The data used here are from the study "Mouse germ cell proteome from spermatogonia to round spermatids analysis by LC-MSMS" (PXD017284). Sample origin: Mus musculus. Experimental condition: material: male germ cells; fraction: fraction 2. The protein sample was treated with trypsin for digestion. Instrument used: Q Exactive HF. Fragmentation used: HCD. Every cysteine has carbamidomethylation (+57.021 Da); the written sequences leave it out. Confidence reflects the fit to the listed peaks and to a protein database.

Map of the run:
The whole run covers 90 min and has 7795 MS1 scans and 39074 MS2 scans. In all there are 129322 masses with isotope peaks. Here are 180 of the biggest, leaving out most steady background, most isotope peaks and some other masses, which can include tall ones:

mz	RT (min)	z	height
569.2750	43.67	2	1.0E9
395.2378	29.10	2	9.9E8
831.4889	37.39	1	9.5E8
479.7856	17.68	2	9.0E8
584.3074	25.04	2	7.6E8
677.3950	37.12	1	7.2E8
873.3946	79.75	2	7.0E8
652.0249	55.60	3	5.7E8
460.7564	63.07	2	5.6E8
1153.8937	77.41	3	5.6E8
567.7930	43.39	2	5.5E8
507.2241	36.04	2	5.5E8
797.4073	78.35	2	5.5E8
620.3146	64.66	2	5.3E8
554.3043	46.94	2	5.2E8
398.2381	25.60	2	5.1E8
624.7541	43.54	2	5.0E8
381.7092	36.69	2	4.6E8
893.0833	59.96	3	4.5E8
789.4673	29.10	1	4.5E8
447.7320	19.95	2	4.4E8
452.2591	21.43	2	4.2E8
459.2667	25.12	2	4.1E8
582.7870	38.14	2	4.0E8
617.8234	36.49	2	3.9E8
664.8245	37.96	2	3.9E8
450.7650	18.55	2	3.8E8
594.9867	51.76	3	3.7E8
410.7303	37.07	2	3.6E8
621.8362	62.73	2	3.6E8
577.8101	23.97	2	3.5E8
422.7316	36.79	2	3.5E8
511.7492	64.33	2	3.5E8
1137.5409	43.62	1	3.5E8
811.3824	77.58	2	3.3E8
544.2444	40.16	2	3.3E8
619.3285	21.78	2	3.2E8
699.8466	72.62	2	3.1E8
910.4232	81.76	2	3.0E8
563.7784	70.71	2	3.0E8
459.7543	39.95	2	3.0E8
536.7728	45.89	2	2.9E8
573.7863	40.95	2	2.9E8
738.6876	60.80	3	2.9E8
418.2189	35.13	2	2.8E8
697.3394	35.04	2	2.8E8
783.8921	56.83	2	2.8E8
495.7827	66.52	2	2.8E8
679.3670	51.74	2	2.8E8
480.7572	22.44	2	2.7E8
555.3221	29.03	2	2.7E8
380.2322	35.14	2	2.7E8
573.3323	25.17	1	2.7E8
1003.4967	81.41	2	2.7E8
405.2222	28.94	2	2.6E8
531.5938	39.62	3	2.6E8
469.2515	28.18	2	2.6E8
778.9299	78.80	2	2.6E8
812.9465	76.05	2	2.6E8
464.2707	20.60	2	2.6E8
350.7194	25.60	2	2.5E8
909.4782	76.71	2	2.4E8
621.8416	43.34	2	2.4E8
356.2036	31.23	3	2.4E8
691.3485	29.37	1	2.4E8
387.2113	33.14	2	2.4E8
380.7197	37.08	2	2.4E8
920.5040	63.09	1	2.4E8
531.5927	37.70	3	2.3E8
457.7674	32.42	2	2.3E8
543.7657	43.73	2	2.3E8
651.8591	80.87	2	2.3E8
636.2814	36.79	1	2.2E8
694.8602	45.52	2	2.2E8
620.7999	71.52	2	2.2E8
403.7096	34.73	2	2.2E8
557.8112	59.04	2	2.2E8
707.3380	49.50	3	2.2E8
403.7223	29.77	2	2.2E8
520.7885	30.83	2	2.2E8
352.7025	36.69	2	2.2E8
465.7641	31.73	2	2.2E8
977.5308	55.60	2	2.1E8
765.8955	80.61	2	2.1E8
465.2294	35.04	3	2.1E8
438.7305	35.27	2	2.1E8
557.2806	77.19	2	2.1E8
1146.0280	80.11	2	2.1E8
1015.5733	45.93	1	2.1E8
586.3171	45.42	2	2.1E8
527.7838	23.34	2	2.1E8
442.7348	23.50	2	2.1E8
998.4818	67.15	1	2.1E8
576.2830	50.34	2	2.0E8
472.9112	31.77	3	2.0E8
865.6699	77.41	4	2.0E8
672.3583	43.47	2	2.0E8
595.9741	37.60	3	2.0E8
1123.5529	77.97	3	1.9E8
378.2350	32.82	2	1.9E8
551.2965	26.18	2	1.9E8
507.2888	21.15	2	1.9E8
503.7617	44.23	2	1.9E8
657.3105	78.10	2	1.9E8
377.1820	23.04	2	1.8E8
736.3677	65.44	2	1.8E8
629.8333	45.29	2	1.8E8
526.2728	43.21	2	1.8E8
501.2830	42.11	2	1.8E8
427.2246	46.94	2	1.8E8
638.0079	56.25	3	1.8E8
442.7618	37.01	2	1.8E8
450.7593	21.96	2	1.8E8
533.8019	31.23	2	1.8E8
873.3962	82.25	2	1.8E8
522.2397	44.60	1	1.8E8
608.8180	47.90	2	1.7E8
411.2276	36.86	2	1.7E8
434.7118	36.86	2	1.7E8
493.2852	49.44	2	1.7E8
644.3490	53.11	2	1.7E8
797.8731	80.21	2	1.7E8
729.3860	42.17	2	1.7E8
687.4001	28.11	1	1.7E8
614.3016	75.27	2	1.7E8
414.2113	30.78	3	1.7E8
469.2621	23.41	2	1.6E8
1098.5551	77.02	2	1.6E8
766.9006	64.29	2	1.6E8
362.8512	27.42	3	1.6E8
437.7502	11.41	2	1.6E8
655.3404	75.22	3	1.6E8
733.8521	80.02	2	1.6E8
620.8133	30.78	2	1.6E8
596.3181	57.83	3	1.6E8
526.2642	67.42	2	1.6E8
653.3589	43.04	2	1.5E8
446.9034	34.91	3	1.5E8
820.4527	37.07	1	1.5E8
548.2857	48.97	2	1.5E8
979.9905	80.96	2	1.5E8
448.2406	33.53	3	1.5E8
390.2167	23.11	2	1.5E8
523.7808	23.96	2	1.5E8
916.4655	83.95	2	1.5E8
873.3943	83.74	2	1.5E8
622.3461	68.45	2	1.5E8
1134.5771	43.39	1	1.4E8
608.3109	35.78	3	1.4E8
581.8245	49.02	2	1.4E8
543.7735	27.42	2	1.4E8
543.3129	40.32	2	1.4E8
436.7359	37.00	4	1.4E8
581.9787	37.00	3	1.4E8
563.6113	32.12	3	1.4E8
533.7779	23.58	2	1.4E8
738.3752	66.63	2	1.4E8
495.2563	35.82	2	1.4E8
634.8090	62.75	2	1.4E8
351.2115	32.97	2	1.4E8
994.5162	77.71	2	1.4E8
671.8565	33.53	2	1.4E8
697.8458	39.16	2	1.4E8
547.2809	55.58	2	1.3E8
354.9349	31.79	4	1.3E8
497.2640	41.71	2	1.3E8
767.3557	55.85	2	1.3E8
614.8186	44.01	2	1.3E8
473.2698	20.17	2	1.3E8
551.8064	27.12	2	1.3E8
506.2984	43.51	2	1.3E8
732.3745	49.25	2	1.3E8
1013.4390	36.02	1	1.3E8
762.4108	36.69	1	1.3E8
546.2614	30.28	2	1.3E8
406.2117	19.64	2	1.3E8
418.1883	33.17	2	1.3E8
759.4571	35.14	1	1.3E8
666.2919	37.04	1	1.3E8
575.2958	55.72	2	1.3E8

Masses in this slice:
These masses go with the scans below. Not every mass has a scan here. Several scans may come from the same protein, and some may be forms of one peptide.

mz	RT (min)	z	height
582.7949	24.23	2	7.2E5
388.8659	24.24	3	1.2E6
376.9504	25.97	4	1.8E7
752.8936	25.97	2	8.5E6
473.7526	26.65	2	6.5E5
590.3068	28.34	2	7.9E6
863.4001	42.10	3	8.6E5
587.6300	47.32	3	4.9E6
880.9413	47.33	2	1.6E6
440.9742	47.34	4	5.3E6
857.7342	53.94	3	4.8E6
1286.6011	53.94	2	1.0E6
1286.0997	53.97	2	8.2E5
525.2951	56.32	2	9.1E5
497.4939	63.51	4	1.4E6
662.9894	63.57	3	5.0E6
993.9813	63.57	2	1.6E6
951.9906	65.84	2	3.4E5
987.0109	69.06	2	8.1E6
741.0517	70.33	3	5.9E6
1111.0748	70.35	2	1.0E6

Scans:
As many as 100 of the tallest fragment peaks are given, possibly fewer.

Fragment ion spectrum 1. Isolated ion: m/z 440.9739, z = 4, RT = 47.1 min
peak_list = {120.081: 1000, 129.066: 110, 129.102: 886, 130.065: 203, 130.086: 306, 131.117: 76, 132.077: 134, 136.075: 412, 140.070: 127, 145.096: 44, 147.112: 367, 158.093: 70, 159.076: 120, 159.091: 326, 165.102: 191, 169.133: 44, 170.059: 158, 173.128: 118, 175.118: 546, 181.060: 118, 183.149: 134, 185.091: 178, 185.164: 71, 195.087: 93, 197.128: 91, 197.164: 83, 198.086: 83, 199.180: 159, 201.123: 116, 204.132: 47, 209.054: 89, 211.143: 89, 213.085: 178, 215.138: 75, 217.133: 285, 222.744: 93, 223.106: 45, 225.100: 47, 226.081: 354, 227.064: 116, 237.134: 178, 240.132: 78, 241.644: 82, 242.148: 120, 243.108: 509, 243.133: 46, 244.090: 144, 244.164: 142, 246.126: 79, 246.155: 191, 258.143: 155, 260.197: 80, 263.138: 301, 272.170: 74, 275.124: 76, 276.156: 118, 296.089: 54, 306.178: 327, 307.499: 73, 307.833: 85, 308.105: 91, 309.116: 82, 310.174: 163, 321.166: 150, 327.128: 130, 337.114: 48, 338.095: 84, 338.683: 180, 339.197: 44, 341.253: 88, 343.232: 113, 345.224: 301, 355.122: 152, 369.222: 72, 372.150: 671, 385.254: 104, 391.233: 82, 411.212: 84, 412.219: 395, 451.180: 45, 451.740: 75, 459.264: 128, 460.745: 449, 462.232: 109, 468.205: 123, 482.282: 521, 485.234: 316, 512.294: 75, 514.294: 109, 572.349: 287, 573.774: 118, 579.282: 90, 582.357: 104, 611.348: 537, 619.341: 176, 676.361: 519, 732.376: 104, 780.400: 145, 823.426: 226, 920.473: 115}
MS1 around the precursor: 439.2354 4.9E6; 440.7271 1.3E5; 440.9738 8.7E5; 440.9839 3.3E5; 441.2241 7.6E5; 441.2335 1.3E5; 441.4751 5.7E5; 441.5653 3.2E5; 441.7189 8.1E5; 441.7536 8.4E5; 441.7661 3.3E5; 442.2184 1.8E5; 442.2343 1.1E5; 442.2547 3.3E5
Candidates, best first: {"NQELIQDPFGHHVAR": 0.99}
Source protein: Nucleolar protein 9 (Nop9, Q8BMC4)
Fragment ions: immonium F 120.081 | b3 372.150 | y1 175.118 | y4 482.282 | y6 676.361 | b2 243.108 | y8^2 460.745 | y7^2 412.219 | b2-NH3 226.081 | b4 485.234 | y3 345.224 | y7 823.426 | y2 246.155 | y6^2 338.683 | int DP-CO 185.091 | int DP 213.085 | int HV 237.134 | y5 619.341 | y5^2 310.174 | b3-NH3 355.122 | int QD 244.090 | b4-NH3 468.205 | int IQ 242.148 | y10-NH3^2 573.774 | int GH 195.087 | y8^3 13C 307.833 | y4^2 241.644 | int HH 275.124 | int EL-CO 215.138 | y8^3 307.499 | y1-NH3 158.093 | b2-H2O 225.100 | int EL 243.133

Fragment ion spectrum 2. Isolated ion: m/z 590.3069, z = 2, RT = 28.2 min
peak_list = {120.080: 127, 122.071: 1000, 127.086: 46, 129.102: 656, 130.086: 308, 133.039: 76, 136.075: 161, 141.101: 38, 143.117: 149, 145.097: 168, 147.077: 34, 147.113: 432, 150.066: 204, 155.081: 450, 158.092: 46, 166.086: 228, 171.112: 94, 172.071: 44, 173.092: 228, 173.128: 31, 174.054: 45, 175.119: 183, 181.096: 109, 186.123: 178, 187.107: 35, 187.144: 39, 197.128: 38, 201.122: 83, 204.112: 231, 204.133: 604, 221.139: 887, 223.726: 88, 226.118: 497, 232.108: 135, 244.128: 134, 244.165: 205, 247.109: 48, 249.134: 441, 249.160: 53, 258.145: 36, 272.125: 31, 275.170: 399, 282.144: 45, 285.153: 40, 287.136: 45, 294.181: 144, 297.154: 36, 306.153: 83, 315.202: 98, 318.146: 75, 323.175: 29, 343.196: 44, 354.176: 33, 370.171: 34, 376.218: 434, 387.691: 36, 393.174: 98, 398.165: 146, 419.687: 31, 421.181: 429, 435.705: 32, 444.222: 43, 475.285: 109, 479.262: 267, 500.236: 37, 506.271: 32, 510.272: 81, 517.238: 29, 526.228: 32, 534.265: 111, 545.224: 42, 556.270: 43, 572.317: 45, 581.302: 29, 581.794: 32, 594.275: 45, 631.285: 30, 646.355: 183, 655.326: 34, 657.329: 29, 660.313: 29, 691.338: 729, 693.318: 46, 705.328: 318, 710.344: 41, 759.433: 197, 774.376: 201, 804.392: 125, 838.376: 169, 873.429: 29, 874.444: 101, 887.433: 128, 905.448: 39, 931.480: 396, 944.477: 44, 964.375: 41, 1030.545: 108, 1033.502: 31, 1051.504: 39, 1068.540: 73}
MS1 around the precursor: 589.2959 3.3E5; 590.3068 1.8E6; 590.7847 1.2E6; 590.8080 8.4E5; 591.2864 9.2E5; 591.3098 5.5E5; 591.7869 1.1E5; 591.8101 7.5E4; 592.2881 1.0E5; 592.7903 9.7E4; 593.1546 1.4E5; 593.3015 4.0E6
Candidates, best first: no reliable match
Several fragments fit a peptide of similar m/z: ATAVM(ox)PDGQFK, 2+, precursor 590.78. Ions: y1 147.113 | b2 173.092 | b3 244.128 | y2 294.181 | b4 343.196 | y4 479.262 | y6 691.338 | y7 838.376

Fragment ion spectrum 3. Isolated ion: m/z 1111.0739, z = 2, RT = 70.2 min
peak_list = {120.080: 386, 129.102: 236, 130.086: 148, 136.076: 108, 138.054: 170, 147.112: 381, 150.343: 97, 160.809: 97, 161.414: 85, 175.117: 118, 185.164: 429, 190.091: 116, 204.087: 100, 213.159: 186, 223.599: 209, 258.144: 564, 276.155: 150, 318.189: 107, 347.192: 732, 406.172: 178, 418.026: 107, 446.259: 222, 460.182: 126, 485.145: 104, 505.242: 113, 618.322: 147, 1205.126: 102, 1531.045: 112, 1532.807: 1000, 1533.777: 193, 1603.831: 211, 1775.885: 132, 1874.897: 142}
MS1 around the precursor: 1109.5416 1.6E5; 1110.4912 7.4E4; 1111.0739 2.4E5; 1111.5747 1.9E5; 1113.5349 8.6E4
Candidates, best first: {"VIGSNFAPTVERDEFLVAEK": 0.90}
Source protein: Gamma-tubulin complex component 3 (Tubgcp3, P58854)
Fragment ions: y13 1532.807 | y3 347.192 | y2-H2O 258.144 | a2 185.164 | immonium F 120.080 | y1 147.112 | y1-H2O 129.102 | y4 446.259 | y14 1603.831 | b2 213.159 | int GSNF 406.172 | y2 276.155 | y1-NH3 130.086 | b6 618.322 | b16 1775.885

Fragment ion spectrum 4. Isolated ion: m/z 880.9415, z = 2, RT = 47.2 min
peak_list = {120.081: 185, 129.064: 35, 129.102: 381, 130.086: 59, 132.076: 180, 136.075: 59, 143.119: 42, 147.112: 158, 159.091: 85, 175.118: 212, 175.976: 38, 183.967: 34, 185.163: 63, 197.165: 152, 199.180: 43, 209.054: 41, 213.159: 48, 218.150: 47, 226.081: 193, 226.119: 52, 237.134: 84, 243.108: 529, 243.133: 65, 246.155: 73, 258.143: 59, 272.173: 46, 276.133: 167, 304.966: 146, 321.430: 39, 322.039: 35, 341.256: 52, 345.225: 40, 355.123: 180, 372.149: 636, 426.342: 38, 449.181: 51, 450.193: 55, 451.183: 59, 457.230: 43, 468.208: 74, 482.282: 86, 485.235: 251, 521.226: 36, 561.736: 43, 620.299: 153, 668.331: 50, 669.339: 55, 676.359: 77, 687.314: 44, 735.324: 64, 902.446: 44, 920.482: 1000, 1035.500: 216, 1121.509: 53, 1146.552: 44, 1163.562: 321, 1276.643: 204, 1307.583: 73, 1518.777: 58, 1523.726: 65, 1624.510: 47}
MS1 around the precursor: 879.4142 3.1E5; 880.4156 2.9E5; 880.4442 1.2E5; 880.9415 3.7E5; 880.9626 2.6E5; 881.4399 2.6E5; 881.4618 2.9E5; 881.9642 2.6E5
The same neutral mass as scan 1, at another charge and at about the same time. Shared peaks include scan 1's b2, b3, b4, y1, y2, y3, y4 and y6.
Candidates, best first: {"NQELIQDPFGHHVAR": 0.99}
Source protein: Nucleolar protein 9 (Nop9, Q8BMC4)
Fragment ions: y8 920.482 | b3 372.149 | b2 243.108 | y10 1163.562 | b4 485.235 | y9 1035.500 | y1 175.118 | y11 1276.643 | b2-NH3 226.081 | immonium F 120.081 | b3-NH3 355.123 | y4 482.282 | int HV 237.134 | y6 676.359 | b4-NH3 468.208 | y2 246.155 | int EL 243.133 | y13 1518.777 | y10-NH3 1146.552 | y3 345.225

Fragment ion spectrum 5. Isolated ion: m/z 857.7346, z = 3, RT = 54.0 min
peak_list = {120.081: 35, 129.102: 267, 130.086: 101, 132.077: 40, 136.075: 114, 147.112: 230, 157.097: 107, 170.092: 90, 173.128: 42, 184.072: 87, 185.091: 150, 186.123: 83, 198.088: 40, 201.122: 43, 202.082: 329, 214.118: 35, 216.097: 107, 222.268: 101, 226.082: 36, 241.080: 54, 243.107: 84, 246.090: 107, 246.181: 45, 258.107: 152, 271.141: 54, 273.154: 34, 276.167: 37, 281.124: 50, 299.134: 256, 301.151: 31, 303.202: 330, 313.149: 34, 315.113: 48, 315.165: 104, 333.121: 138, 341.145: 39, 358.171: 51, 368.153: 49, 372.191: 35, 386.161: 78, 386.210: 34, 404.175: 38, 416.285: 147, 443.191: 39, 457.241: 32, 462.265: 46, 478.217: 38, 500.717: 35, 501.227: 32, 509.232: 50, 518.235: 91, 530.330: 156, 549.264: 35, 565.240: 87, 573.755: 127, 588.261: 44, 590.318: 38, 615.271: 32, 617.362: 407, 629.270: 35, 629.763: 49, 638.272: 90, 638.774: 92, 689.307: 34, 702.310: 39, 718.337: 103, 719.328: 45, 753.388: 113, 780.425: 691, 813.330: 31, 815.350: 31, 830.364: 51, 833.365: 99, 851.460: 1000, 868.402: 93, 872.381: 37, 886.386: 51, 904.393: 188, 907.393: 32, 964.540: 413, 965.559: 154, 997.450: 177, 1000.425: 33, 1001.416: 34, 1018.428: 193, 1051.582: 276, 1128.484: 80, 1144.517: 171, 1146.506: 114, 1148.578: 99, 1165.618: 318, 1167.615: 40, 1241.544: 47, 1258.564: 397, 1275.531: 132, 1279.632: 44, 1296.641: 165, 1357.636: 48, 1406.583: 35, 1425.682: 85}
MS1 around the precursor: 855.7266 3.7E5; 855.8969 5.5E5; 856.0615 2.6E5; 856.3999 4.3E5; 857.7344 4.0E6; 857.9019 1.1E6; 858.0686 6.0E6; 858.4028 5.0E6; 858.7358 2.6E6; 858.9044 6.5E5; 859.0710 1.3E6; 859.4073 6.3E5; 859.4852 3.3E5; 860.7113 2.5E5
Candidates, best first: {"GGTTSGKEDANQEMNSLAYSNLGVK": 0.99}
Source protein: Cbp/p300-interacting transactivator 1 (Cited1, P97769)
Fragment ions: y8 851.460 | y7 780.425 | y9 964.540 | y6 617.362 | y3 303.202 | int NS 202.082 | y11 1165.618 | y10 1051.582 | y1-H2O 129.102 | b4-H2O 299.134 | y1 147.112 | b11 1018.428 | b10 904.393 | y12 1296.641 | y5 530.330 | int QE 258.107 | y4 416.285 | int MNS 333.121 | b13 1275.531 | b12^2 573.755 | immonium Y 136.075 | b12 1146.506 | int MN 246.090 | b3 216.097 | int GKE 315.165 | b8 718.337 | y1-NH3 130.086 | b9 833.365 | y11-NH3 1148.578 | b13^2 13C 638.774 | b13^2 638.272 | int NS-H2O 184.072 | b12-NH3^2 565.240 | y13 1425.682 | int NQ 243.107 | int GK 186.123 | b12-H2O 1128.484 | b5-H2O 386.161 | b10-H2O 886.386 | b13-NH3^2 629.763 | int MNS-H2O 315.113 | y2 246.181 | y12-NH3 1279.632 | int SL 201.122 | int SL-CO 173.128 | b3-H2O 198.088 | b6-H2O 443.191 | b5 404.175 | b13-H2O^2 629.270 | b11-H2O^2 500.717 | b14 1406.583 | b11-NH3 1001.416 | int SGK 273.154 | b11-H2O 1000.425 | b9-H2O 815.350
Probably mixed in: GVSNVNFEDYQSVTR, 2+, precursor 857.90. Ions: b2 157.097 | y2 276.167 | b4 358.171 | b5 457.241 | y4 462.265 | y6 753.388 | y8 997.450 | y9 1144.517 | y10 1258.564 | y11 1357.636

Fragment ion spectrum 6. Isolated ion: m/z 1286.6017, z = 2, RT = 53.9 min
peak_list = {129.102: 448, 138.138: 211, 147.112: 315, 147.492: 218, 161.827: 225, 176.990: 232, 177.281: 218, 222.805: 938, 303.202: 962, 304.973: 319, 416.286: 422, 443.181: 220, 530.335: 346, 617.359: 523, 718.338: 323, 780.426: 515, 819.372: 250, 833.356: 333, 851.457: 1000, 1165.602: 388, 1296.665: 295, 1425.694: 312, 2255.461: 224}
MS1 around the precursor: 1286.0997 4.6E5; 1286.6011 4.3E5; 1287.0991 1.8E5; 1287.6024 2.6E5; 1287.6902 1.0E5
Candidates, best first: {"GGTTSGKEDANQEMNSLAYSNLGVK isolated at M+1": 0.99}
Source protein: Cbp/p300-interacting transactivator 1 (Cited1, P97769)
Fragment ions: y8 851.457 | y3 303.202 | y6 617.359 | y7 780.426 | y1-H2O 129.102 | y4 416.286 | y11 1165.602 | y5 530.335 | b9 833.356 | b8 718.338 | y1 147.112 | y13 1425.694 | y12 1296.665 | b6-H2O 443.181

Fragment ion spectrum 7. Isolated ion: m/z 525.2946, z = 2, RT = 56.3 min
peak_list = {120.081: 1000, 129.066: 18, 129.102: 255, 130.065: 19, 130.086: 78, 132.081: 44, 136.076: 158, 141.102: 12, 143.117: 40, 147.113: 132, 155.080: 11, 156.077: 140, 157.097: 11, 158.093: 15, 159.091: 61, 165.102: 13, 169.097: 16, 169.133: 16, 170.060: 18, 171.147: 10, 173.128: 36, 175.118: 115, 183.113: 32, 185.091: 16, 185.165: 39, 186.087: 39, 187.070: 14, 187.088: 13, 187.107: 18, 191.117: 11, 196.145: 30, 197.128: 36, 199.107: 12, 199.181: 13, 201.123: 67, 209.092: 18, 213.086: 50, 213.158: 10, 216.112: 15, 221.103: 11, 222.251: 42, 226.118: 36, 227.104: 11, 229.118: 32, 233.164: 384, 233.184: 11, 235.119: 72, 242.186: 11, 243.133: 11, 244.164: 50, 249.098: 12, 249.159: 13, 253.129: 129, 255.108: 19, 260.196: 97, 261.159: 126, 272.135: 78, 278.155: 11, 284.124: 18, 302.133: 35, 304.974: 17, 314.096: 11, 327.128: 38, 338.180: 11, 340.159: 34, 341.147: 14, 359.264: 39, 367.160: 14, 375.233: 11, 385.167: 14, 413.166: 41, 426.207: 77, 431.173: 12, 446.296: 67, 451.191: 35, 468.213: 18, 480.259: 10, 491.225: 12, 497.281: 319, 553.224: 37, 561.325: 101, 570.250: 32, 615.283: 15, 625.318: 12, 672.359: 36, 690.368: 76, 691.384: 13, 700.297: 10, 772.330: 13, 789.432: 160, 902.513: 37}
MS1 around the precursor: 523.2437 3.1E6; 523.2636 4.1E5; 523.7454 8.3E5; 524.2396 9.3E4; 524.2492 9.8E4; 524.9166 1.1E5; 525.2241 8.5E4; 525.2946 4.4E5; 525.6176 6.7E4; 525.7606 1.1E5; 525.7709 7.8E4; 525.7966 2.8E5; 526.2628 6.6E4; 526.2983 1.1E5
Candidates, best first: {"FLVEN(deam)SVLK": 0.99}
Source protein: Geranylgeranyl transferase type-2 subunit alpha (Rabggta, Q9JHK4)
Fragment ions: immonium F 120.081 | a2 233.164 | y1-H2O 129.102 | y7 789.432 | y1 147.113 | b2 261.159 | y5 561.325 | y2 260.196 | y1-NH3 130.086 | y6 690.368 | y4 446.296 | int VE-CO 201.123 | y3 359.264 | int LV-CO 185.165 | y8 902.513 | y6-H2O 672.359 | int N(deam)SV 302.133 | int VE 229.118 | int SV 187.107 | int N(deam)SV-H2O 284.124 | int SV-H2O 169.097 | int VEN(deam)S 431.173 | y2-H2O 242.186 | int LV 213.158

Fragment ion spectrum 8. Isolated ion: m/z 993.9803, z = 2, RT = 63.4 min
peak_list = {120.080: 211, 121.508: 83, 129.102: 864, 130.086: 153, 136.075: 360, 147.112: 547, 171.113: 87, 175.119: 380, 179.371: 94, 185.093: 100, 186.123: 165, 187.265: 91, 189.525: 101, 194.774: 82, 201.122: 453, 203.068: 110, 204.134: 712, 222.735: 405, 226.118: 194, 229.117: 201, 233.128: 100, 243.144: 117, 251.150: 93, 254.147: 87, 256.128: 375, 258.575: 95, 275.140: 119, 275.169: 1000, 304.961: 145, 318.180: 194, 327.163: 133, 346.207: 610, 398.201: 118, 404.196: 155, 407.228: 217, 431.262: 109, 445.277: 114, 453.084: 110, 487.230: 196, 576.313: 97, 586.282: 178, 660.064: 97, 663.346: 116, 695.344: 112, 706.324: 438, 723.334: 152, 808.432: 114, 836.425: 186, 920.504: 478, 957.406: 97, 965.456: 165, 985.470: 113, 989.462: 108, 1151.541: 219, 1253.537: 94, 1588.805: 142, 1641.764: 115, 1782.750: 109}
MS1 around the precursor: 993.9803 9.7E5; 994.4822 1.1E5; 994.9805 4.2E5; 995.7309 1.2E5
Candidates, best first: {"DLNKDHIEMVESMVAAGK": 0.99}
Source protein: Adenosine 5'-monophosphoramidase HINT3 (Hint3, Q9CPS6)
Fragment ions: y3 275.169 | y1-H2O 129.102 | y2 204.134 | y4 346.207 | y1 147.112 | a2 201.122 | b12^2 706.324 | y11 1151.541 | b2 229.117 | b7 836.425 | b5 586.282 | y2-H2O 186.123 | b8 965.456 | y1-NH3 130.086 | b6 723.334 | int NK 243.144 | y7 663.346 | b14 1641.764 | a7 808.432 | y5 445.277 | precursor-NH3^2 985.470 | a6 695.344 | y6 576.313 | int HI 251.150 | int VA 171.113

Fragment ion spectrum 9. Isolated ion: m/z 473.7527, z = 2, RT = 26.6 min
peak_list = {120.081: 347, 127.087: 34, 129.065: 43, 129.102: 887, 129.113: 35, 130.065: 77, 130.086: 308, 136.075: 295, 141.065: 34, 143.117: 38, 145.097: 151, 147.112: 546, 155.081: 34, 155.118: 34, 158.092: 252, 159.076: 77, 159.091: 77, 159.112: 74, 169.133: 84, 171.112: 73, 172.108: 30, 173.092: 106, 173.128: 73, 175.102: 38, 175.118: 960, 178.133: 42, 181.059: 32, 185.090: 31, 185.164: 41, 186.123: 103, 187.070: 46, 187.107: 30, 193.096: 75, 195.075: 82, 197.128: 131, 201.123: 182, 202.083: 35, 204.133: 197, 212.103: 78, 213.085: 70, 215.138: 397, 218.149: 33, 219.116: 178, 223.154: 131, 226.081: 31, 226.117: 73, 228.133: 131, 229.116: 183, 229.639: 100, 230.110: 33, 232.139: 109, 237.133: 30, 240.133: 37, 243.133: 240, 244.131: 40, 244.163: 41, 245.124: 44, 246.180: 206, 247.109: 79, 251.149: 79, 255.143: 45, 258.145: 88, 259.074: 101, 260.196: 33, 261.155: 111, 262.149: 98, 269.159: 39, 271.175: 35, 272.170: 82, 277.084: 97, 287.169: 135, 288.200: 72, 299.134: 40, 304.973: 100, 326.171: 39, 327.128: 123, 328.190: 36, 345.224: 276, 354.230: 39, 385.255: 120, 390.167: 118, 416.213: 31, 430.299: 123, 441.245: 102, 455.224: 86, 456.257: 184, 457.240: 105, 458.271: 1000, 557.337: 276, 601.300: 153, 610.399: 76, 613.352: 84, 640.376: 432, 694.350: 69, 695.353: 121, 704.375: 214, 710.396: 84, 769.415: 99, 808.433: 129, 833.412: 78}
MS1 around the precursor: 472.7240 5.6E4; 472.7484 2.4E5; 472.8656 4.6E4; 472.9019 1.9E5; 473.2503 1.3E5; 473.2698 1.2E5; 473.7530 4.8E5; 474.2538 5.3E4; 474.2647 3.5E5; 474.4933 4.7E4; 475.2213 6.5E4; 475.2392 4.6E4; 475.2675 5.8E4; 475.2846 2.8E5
Candidates, best first: {"LEM(ox)VPVSR": 0.99}
Source protein: Tether containing UBX domain for GLUT4 (Aspscr1, Q8VBT9)
Fragment ions: y4 458.271 | y1 175.118 | y6-CH4SO 640.376 | a2 215.138 | y5 557.337 | y1-NH3 158.092 | b2 243.133 | y6 704.375 | b3 390.167 | y4-NH3 441.245 | y4^2 229.639 | y7-CH4SO 769.415 | y2 262.149 | y7 833.412 | y2-NH3 245.124 | b3-CH4SO 326.171 | immonium R 129.113

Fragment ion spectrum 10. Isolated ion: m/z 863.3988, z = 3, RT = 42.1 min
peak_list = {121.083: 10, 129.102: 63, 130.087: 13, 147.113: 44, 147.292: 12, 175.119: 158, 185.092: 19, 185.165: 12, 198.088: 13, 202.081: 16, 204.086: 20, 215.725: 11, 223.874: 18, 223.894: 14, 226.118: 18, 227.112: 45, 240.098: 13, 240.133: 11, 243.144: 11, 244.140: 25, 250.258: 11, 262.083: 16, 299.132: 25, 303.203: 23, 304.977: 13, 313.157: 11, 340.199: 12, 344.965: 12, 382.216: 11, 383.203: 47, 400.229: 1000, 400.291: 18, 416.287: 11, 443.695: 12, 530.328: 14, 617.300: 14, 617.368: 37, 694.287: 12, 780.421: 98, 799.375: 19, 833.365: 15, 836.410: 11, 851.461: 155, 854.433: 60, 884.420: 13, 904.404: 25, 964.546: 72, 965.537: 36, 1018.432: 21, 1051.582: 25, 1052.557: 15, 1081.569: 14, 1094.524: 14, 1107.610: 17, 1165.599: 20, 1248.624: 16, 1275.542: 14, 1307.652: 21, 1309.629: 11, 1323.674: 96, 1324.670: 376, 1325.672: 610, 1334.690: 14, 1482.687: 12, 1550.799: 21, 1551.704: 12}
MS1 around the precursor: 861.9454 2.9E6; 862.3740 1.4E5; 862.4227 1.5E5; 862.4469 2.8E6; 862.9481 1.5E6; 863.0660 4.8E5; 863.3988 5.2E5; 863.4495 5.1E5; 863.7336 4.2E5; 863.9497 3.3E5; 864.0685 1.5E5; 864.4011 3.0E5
Candidates, best first: {"GGTTSGKEDANQEM(ox)NSLAYSNLGVK isolated at M+1": 0.98}
Source protein: Cbp/p300-interacting transactivator 1 (Cited1, P97769)
Fragment ions: y8 851.461 | y7 780.421 | y9 964.546 | y1-H2O 129.102 | y1 147.113 | y6 617.368 | b10 904.404 | y10 1051.582 | b4-H2O 299.132 | y3 303.203 | b11 1018.432 | b9 833.365 | b13 1275.542 | y5 530.328 | y1-NH3 130.087 | b3-H2O 198.088 | b10-H2O^2 443.695 | y4 416.287

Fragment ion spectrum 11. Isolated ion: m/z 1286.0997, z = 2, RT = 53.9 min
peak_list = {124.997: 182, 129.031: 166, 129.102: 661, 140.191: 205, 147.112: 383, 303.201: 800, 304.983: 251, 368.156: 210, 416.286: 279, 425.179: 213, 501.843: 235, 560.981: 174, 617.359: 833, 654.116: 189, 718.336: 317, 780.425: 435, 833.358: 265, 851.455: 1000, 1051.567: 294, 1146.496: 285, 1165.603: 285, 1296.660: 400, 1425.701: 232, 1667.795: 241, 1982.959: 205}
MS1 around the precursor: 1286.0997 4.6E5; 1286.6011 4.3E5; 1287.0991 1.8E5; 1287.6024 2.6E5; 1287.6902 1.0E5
Same neutral mass as scan 5, at another charge and at about the same time. The peaks in common include scan 5's y4, y6, y7, y8, y10, y11, y12 and y13.
Candidates, best first: {"GGTTSGKEDANQEMNSLAYSNLGVK": 0.99}
Source protein: Cbp/p300-interacting transactivator 1 (Cited1, P97769)
Fragment ions: y8 851.455 | y6 617.359 | y3 303.201 | y1-H2O 129.102 | y7 780.425 | y12 1296.660 | y1 147.112 | b8 718.336 | y10 1051.567 | b12 1146.496 | y11 1165.603 | y4 416.286 | b9 833.358 | y15 1667.795 | y13 1425.701

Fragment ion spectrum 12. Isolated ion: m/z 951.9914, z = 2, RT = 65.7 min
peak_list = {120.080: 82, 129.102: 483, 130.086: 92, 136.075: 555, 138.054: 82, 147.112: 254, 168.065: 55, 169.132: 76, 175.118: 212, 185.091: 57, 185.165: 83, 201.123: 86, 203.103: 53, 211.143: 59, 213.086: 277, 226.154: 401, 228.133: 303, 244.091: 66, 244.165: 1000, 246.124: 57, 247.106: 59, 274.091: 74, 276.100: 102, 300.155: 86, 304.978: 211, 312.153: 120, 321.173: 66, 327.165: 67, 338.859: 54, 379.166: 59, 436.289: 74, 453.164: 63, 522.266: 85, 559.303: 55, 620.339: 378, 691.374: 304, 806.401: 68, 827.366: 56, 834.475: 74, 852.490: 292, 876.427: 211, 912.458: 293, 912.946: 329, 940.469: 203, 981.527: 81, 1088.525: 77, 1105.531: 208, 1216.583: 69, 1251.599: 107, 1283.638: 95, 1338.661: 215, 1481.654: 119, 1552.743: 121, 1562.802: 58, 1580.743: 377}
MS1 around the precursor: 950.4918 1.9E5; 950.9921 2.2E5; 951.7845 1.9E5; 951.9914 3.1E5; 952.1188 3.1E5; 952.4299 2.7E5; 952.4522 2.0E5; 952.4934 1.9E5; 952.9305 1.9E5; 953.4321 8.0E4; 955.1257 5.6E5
Candidates, best first: {"VQLDTIQGELN(deam)APTQFK": 0.90}
Source protein: Nuclear pore complex protein Nup54 (Nup54, Q8BTS4)
Fragment ions: y1-H2O 129.102 | y5 620.339 | y6 691.374 | b2 228.133 | y1 147.112 | b12 1283.638 | y1-NH3 130.086 | int GEL 300.155 | immonium F 120.080 | y10-NH3 1088.525 | y11-NH3 1216.583 | y7 806.401 | int PTQ 327.165

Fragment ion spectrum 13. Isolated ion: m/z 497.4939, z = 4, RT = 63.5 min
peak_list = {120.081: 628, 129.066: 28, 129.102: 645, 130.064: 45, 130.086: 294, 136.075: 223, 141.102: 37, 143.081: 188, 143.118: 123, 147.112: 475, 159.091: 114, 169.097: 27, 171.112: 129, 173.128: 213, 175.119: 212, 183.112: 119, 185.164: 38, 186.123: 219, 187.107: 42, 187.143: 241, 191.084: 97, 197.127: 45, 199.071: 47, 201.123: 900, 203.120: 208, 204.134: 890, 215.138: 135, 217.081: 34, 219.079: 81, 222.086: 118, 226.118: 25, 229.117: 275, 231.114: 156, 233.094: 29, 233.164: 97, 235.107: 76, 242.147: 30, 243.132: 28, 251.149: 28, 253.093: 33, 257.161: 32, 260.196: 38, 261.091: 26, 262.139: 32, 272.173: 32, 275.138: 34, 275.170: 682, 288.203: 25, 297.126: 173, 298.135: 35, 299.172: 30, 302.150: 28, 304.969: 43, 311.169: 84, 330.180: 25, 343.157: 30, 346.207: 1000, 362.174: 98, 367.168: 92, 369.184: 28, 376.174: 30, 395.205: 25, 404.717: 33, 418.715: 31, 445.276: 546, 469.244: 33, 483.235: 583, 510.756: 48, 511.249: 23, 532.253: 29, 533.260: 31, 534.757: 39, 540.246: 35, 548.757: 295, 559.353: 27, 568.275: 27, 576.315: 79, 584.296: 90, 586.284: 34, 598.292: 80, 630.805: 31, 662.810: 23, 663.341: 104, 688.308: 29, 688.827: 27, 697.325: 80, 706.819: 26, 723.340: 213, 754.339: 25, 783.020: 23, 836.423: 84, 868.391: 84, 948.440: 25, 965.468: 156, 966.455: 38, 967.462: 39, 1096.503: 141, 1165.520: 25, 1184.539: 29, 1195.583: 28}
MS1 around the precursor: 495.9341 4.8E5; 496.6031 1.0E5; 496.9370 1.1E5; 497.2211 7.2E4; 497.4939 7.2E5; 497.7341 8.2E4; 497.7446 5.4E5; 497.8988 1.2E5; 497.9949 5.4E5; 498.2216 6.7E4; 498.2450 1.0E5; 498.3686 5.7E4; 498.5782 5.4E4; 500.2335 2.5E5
Same neutral mass as scan 8, in a different charge state and at about the same time. Shared peaks include that scan's b8, y1, y2, y3, y4, y5, y6 and y7.
Candidates, best first: {"DLNKDHIEMVESMVAAGK": 0.99}
Source protein: Adenosine 5'-monophosphoramidase HINT3 (Hint3, Q9CPS6)
Fragment ions: y4 346.207 | a2 201.123 | y2 204.134 | y3 275.170 | y1-H2O 129.102 | b8^2 483.235 | y5 445.276 | y1 147.112 | b9^2 548.757 | y1-NH3 130.086 | b2 229.117 | y2-H2O 186.123 | b6 723.340 | int MV-CO 203.120 | int AA 143.081 | b8 965.468 | int MV 231.114 | b9 1096.503 | int IE-CO 215.138 | int VA 171.112 | int VA-CO 143.118 | y7 663.341 | b6^2 362.174 | int SM-CO 191.084 | b7 836.423 | int SM 219.079 | b10^2 598.292 | b12-H2O^2 697.325 | y6 576.315 | int ES-H2O 199.071 | y2-NH3 187.107 | b9-NH3^2 540.246 | int ES 217.081 | b5 586.284 | int DH 253.093 | y3-H2O 257.161 | b7^2 418.715 | int VAA 242.147 | int VAAG 299.172 | b3 343.157 | int EM-CO 233.094 | b10 1195.583 | int IE 243.132 | int HI 251.149 | int AG 129.066 | int MVA 302.150 | b5-H2O 568.275 | int EM 261.091 | b8-NH3 948.440 | b11^2 662.810

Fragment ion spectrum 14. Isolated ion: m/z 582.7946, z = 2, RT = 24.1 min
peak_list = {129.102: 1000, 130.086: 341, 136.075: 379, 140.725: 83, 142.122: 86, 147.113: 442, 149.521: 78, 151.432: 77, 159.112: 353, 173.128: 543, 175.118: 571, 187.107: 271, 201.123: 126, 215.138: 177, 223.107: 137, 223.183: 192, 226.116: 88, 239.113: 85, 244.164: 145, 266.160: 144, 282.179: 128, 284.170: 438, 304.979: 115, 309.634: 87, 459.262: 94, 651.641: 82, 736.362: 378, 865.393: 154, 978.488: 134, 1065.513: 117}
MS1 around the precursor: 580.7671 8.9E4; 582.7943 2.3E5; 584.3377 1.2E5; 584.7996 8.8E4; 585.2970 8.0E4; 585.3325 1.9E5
Candidates, best first: {"VSLESTTYHK": 0.99}
Source protein: Acrosomal protein KIAA1210 (Kiaa1210, E9Q0C6)
Fragment ions: y1-H2O 129.102 | int SL-CO 173.128 | y1 147.113 | y2 284.170 | immonium Y 136.075 | y6 736.362 | a2 159.112 | y1-NH3 130.086 | b2 187.107 | y7 865.393 | y2-H2O 266.160 | y8 978.488 | b3-H2O 282.179 | int SL 201.123 | y9 1065.513

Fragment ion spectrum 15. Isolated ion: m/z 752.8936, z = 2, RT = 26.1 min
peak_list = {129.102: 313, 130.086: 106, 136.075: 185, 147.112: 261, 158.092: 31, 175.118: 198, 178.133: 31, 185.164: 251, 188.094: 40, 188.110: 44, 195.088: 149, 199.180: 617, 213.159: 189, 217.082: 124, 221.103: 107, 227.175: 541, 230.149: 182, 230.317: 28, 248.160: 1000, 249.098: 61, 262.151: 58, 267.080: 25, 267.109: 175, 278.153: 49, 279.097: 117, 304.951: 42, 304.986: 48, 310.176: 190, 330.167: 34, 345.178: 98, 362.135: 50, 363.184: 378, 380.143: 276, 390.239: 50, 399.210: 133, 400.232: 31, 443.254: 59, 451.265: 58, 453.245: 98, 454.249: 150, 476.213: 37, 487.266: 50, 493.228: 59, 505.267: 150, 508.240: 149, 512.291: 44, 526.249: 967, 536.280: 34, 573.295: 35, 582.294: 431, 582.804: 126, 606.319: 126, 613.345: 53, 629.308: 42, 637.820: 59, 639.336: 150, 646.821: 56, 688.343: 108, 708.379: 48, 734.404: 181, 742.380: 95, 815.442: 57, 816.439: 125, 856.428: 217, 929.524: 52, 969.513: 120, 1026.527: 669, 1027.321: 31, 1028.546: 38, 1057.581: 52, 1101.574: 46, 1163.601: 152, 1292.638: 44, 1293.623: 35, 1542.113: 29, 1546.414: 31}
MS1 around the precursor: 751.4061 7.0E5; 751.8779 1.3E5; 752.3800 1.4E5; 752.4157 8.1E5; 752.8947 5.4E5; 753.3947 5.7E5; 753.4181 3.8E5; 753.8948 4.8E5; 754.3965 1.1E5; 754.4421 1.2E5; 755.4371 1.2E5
Candidates, best first: {"LVEHGLNETIHSR": 0.99}
Source protein: Nuclear pore complex protein Nup54 (Nup54, Q8BTS4)
Fragment ions: y9 1026.527 | y10^2 582.294 | y6-NH3^2 363.184 | a2 185.164 | y7 856.428 | y1 175.118 | b2 213.159 | y10 1163.601 | y3 399.210 | y8 969.513 | y6 742.380 | y11-H2O^2 637.820 | y2 262.151 | y11^2 646.821 | y5 613.345 | y11 1292.638 | y4 512.291 | y10-H2O^2 573.295 | b5 536.280 | y1-NH3 158.092

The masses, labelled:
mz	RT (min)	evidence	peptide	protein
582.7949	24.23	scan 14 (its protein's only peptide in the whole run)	VSLESTTYHK	Kiaa1210 (rests on one peptide)
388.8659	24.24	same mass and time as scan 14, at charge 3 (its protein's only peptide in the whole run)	VSLESTTYHK	Kiaa1210 (rests on one peptide)
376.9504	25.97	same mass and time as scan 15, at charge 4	LVEHGLNETIHSR	Nup54
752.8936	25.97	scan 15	LVEHGLNETIHSR	Nup54
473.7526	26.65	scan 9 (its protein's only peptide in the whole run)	LEM(ox)VPVSR	Aspscr1 (rests on one peptide)
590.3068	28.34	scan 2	unassigned	-
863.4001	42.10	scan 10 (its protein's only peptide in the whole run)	GGTTSGKEDANQEM(ox)NSLAYSNLGVK isolated at M+1	Cited1 (rests on one peptide)
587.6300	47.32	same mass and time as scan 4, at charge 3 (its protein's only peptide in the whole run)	NQELIQDPFGHHVAR	Nop9 (rests on one peptide)
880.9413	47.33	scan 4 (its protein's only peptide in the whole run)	NQELIQDPFGHHVAR	Nop9 (rests on one peptide)
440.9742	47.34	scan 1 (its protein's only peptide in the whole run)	NQELIQDPFGHHVAR	Nop9 (rests on one peptide)
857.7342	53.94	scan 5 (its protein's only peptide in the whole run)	GGTTSGKEDANQEMNSLAYSNLGVK	Cited1 (rests on one peptide)
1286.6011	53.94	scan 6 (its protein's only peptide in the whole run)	GGTTSGKEDANQEMNSLAYSNLGVK isolated at M+1	Cited1 (rests on one peptide)
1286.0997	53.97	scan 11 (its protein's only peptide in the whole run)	GGTTSGKEDANQEMNSLAYSNLGVK	Cited1 (rests on one peptide)
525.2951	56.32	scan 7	FLVEN(deam)SVLK	Rabggta
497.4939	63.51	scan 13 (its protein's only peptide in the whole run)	DLNKDHIEMVESMVAAGK	Hint3 (rests on one peptide)
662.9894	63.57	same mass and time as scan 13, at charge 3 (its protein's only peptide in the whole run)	DLNKDHIEMVESMVAAGK	Hint3 (rests on one peptide)
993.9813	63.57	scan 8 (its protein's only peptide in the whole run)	DLNKDHIEMVESMVAAGK	Hint3 (rests on one peptide)
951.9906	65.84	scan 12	VQLDTIQGELN(deam)APTQFK	Nup54
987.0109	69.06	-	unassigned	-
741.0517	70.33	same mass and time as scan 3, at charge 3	VIGSNFAPTVERDEFLVAEK	Tubgcp3
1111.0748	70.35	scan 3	VIGSNFAPTVERDEFLVAEK	Tubgcp3

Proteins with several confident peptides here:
- Scans 12 and 15: 2 peptides of Nuclear pore complex protein Nup54 (Nup54, Q8BTS4). These scans cover residues 415-431 and 493-505 of its 510 residues.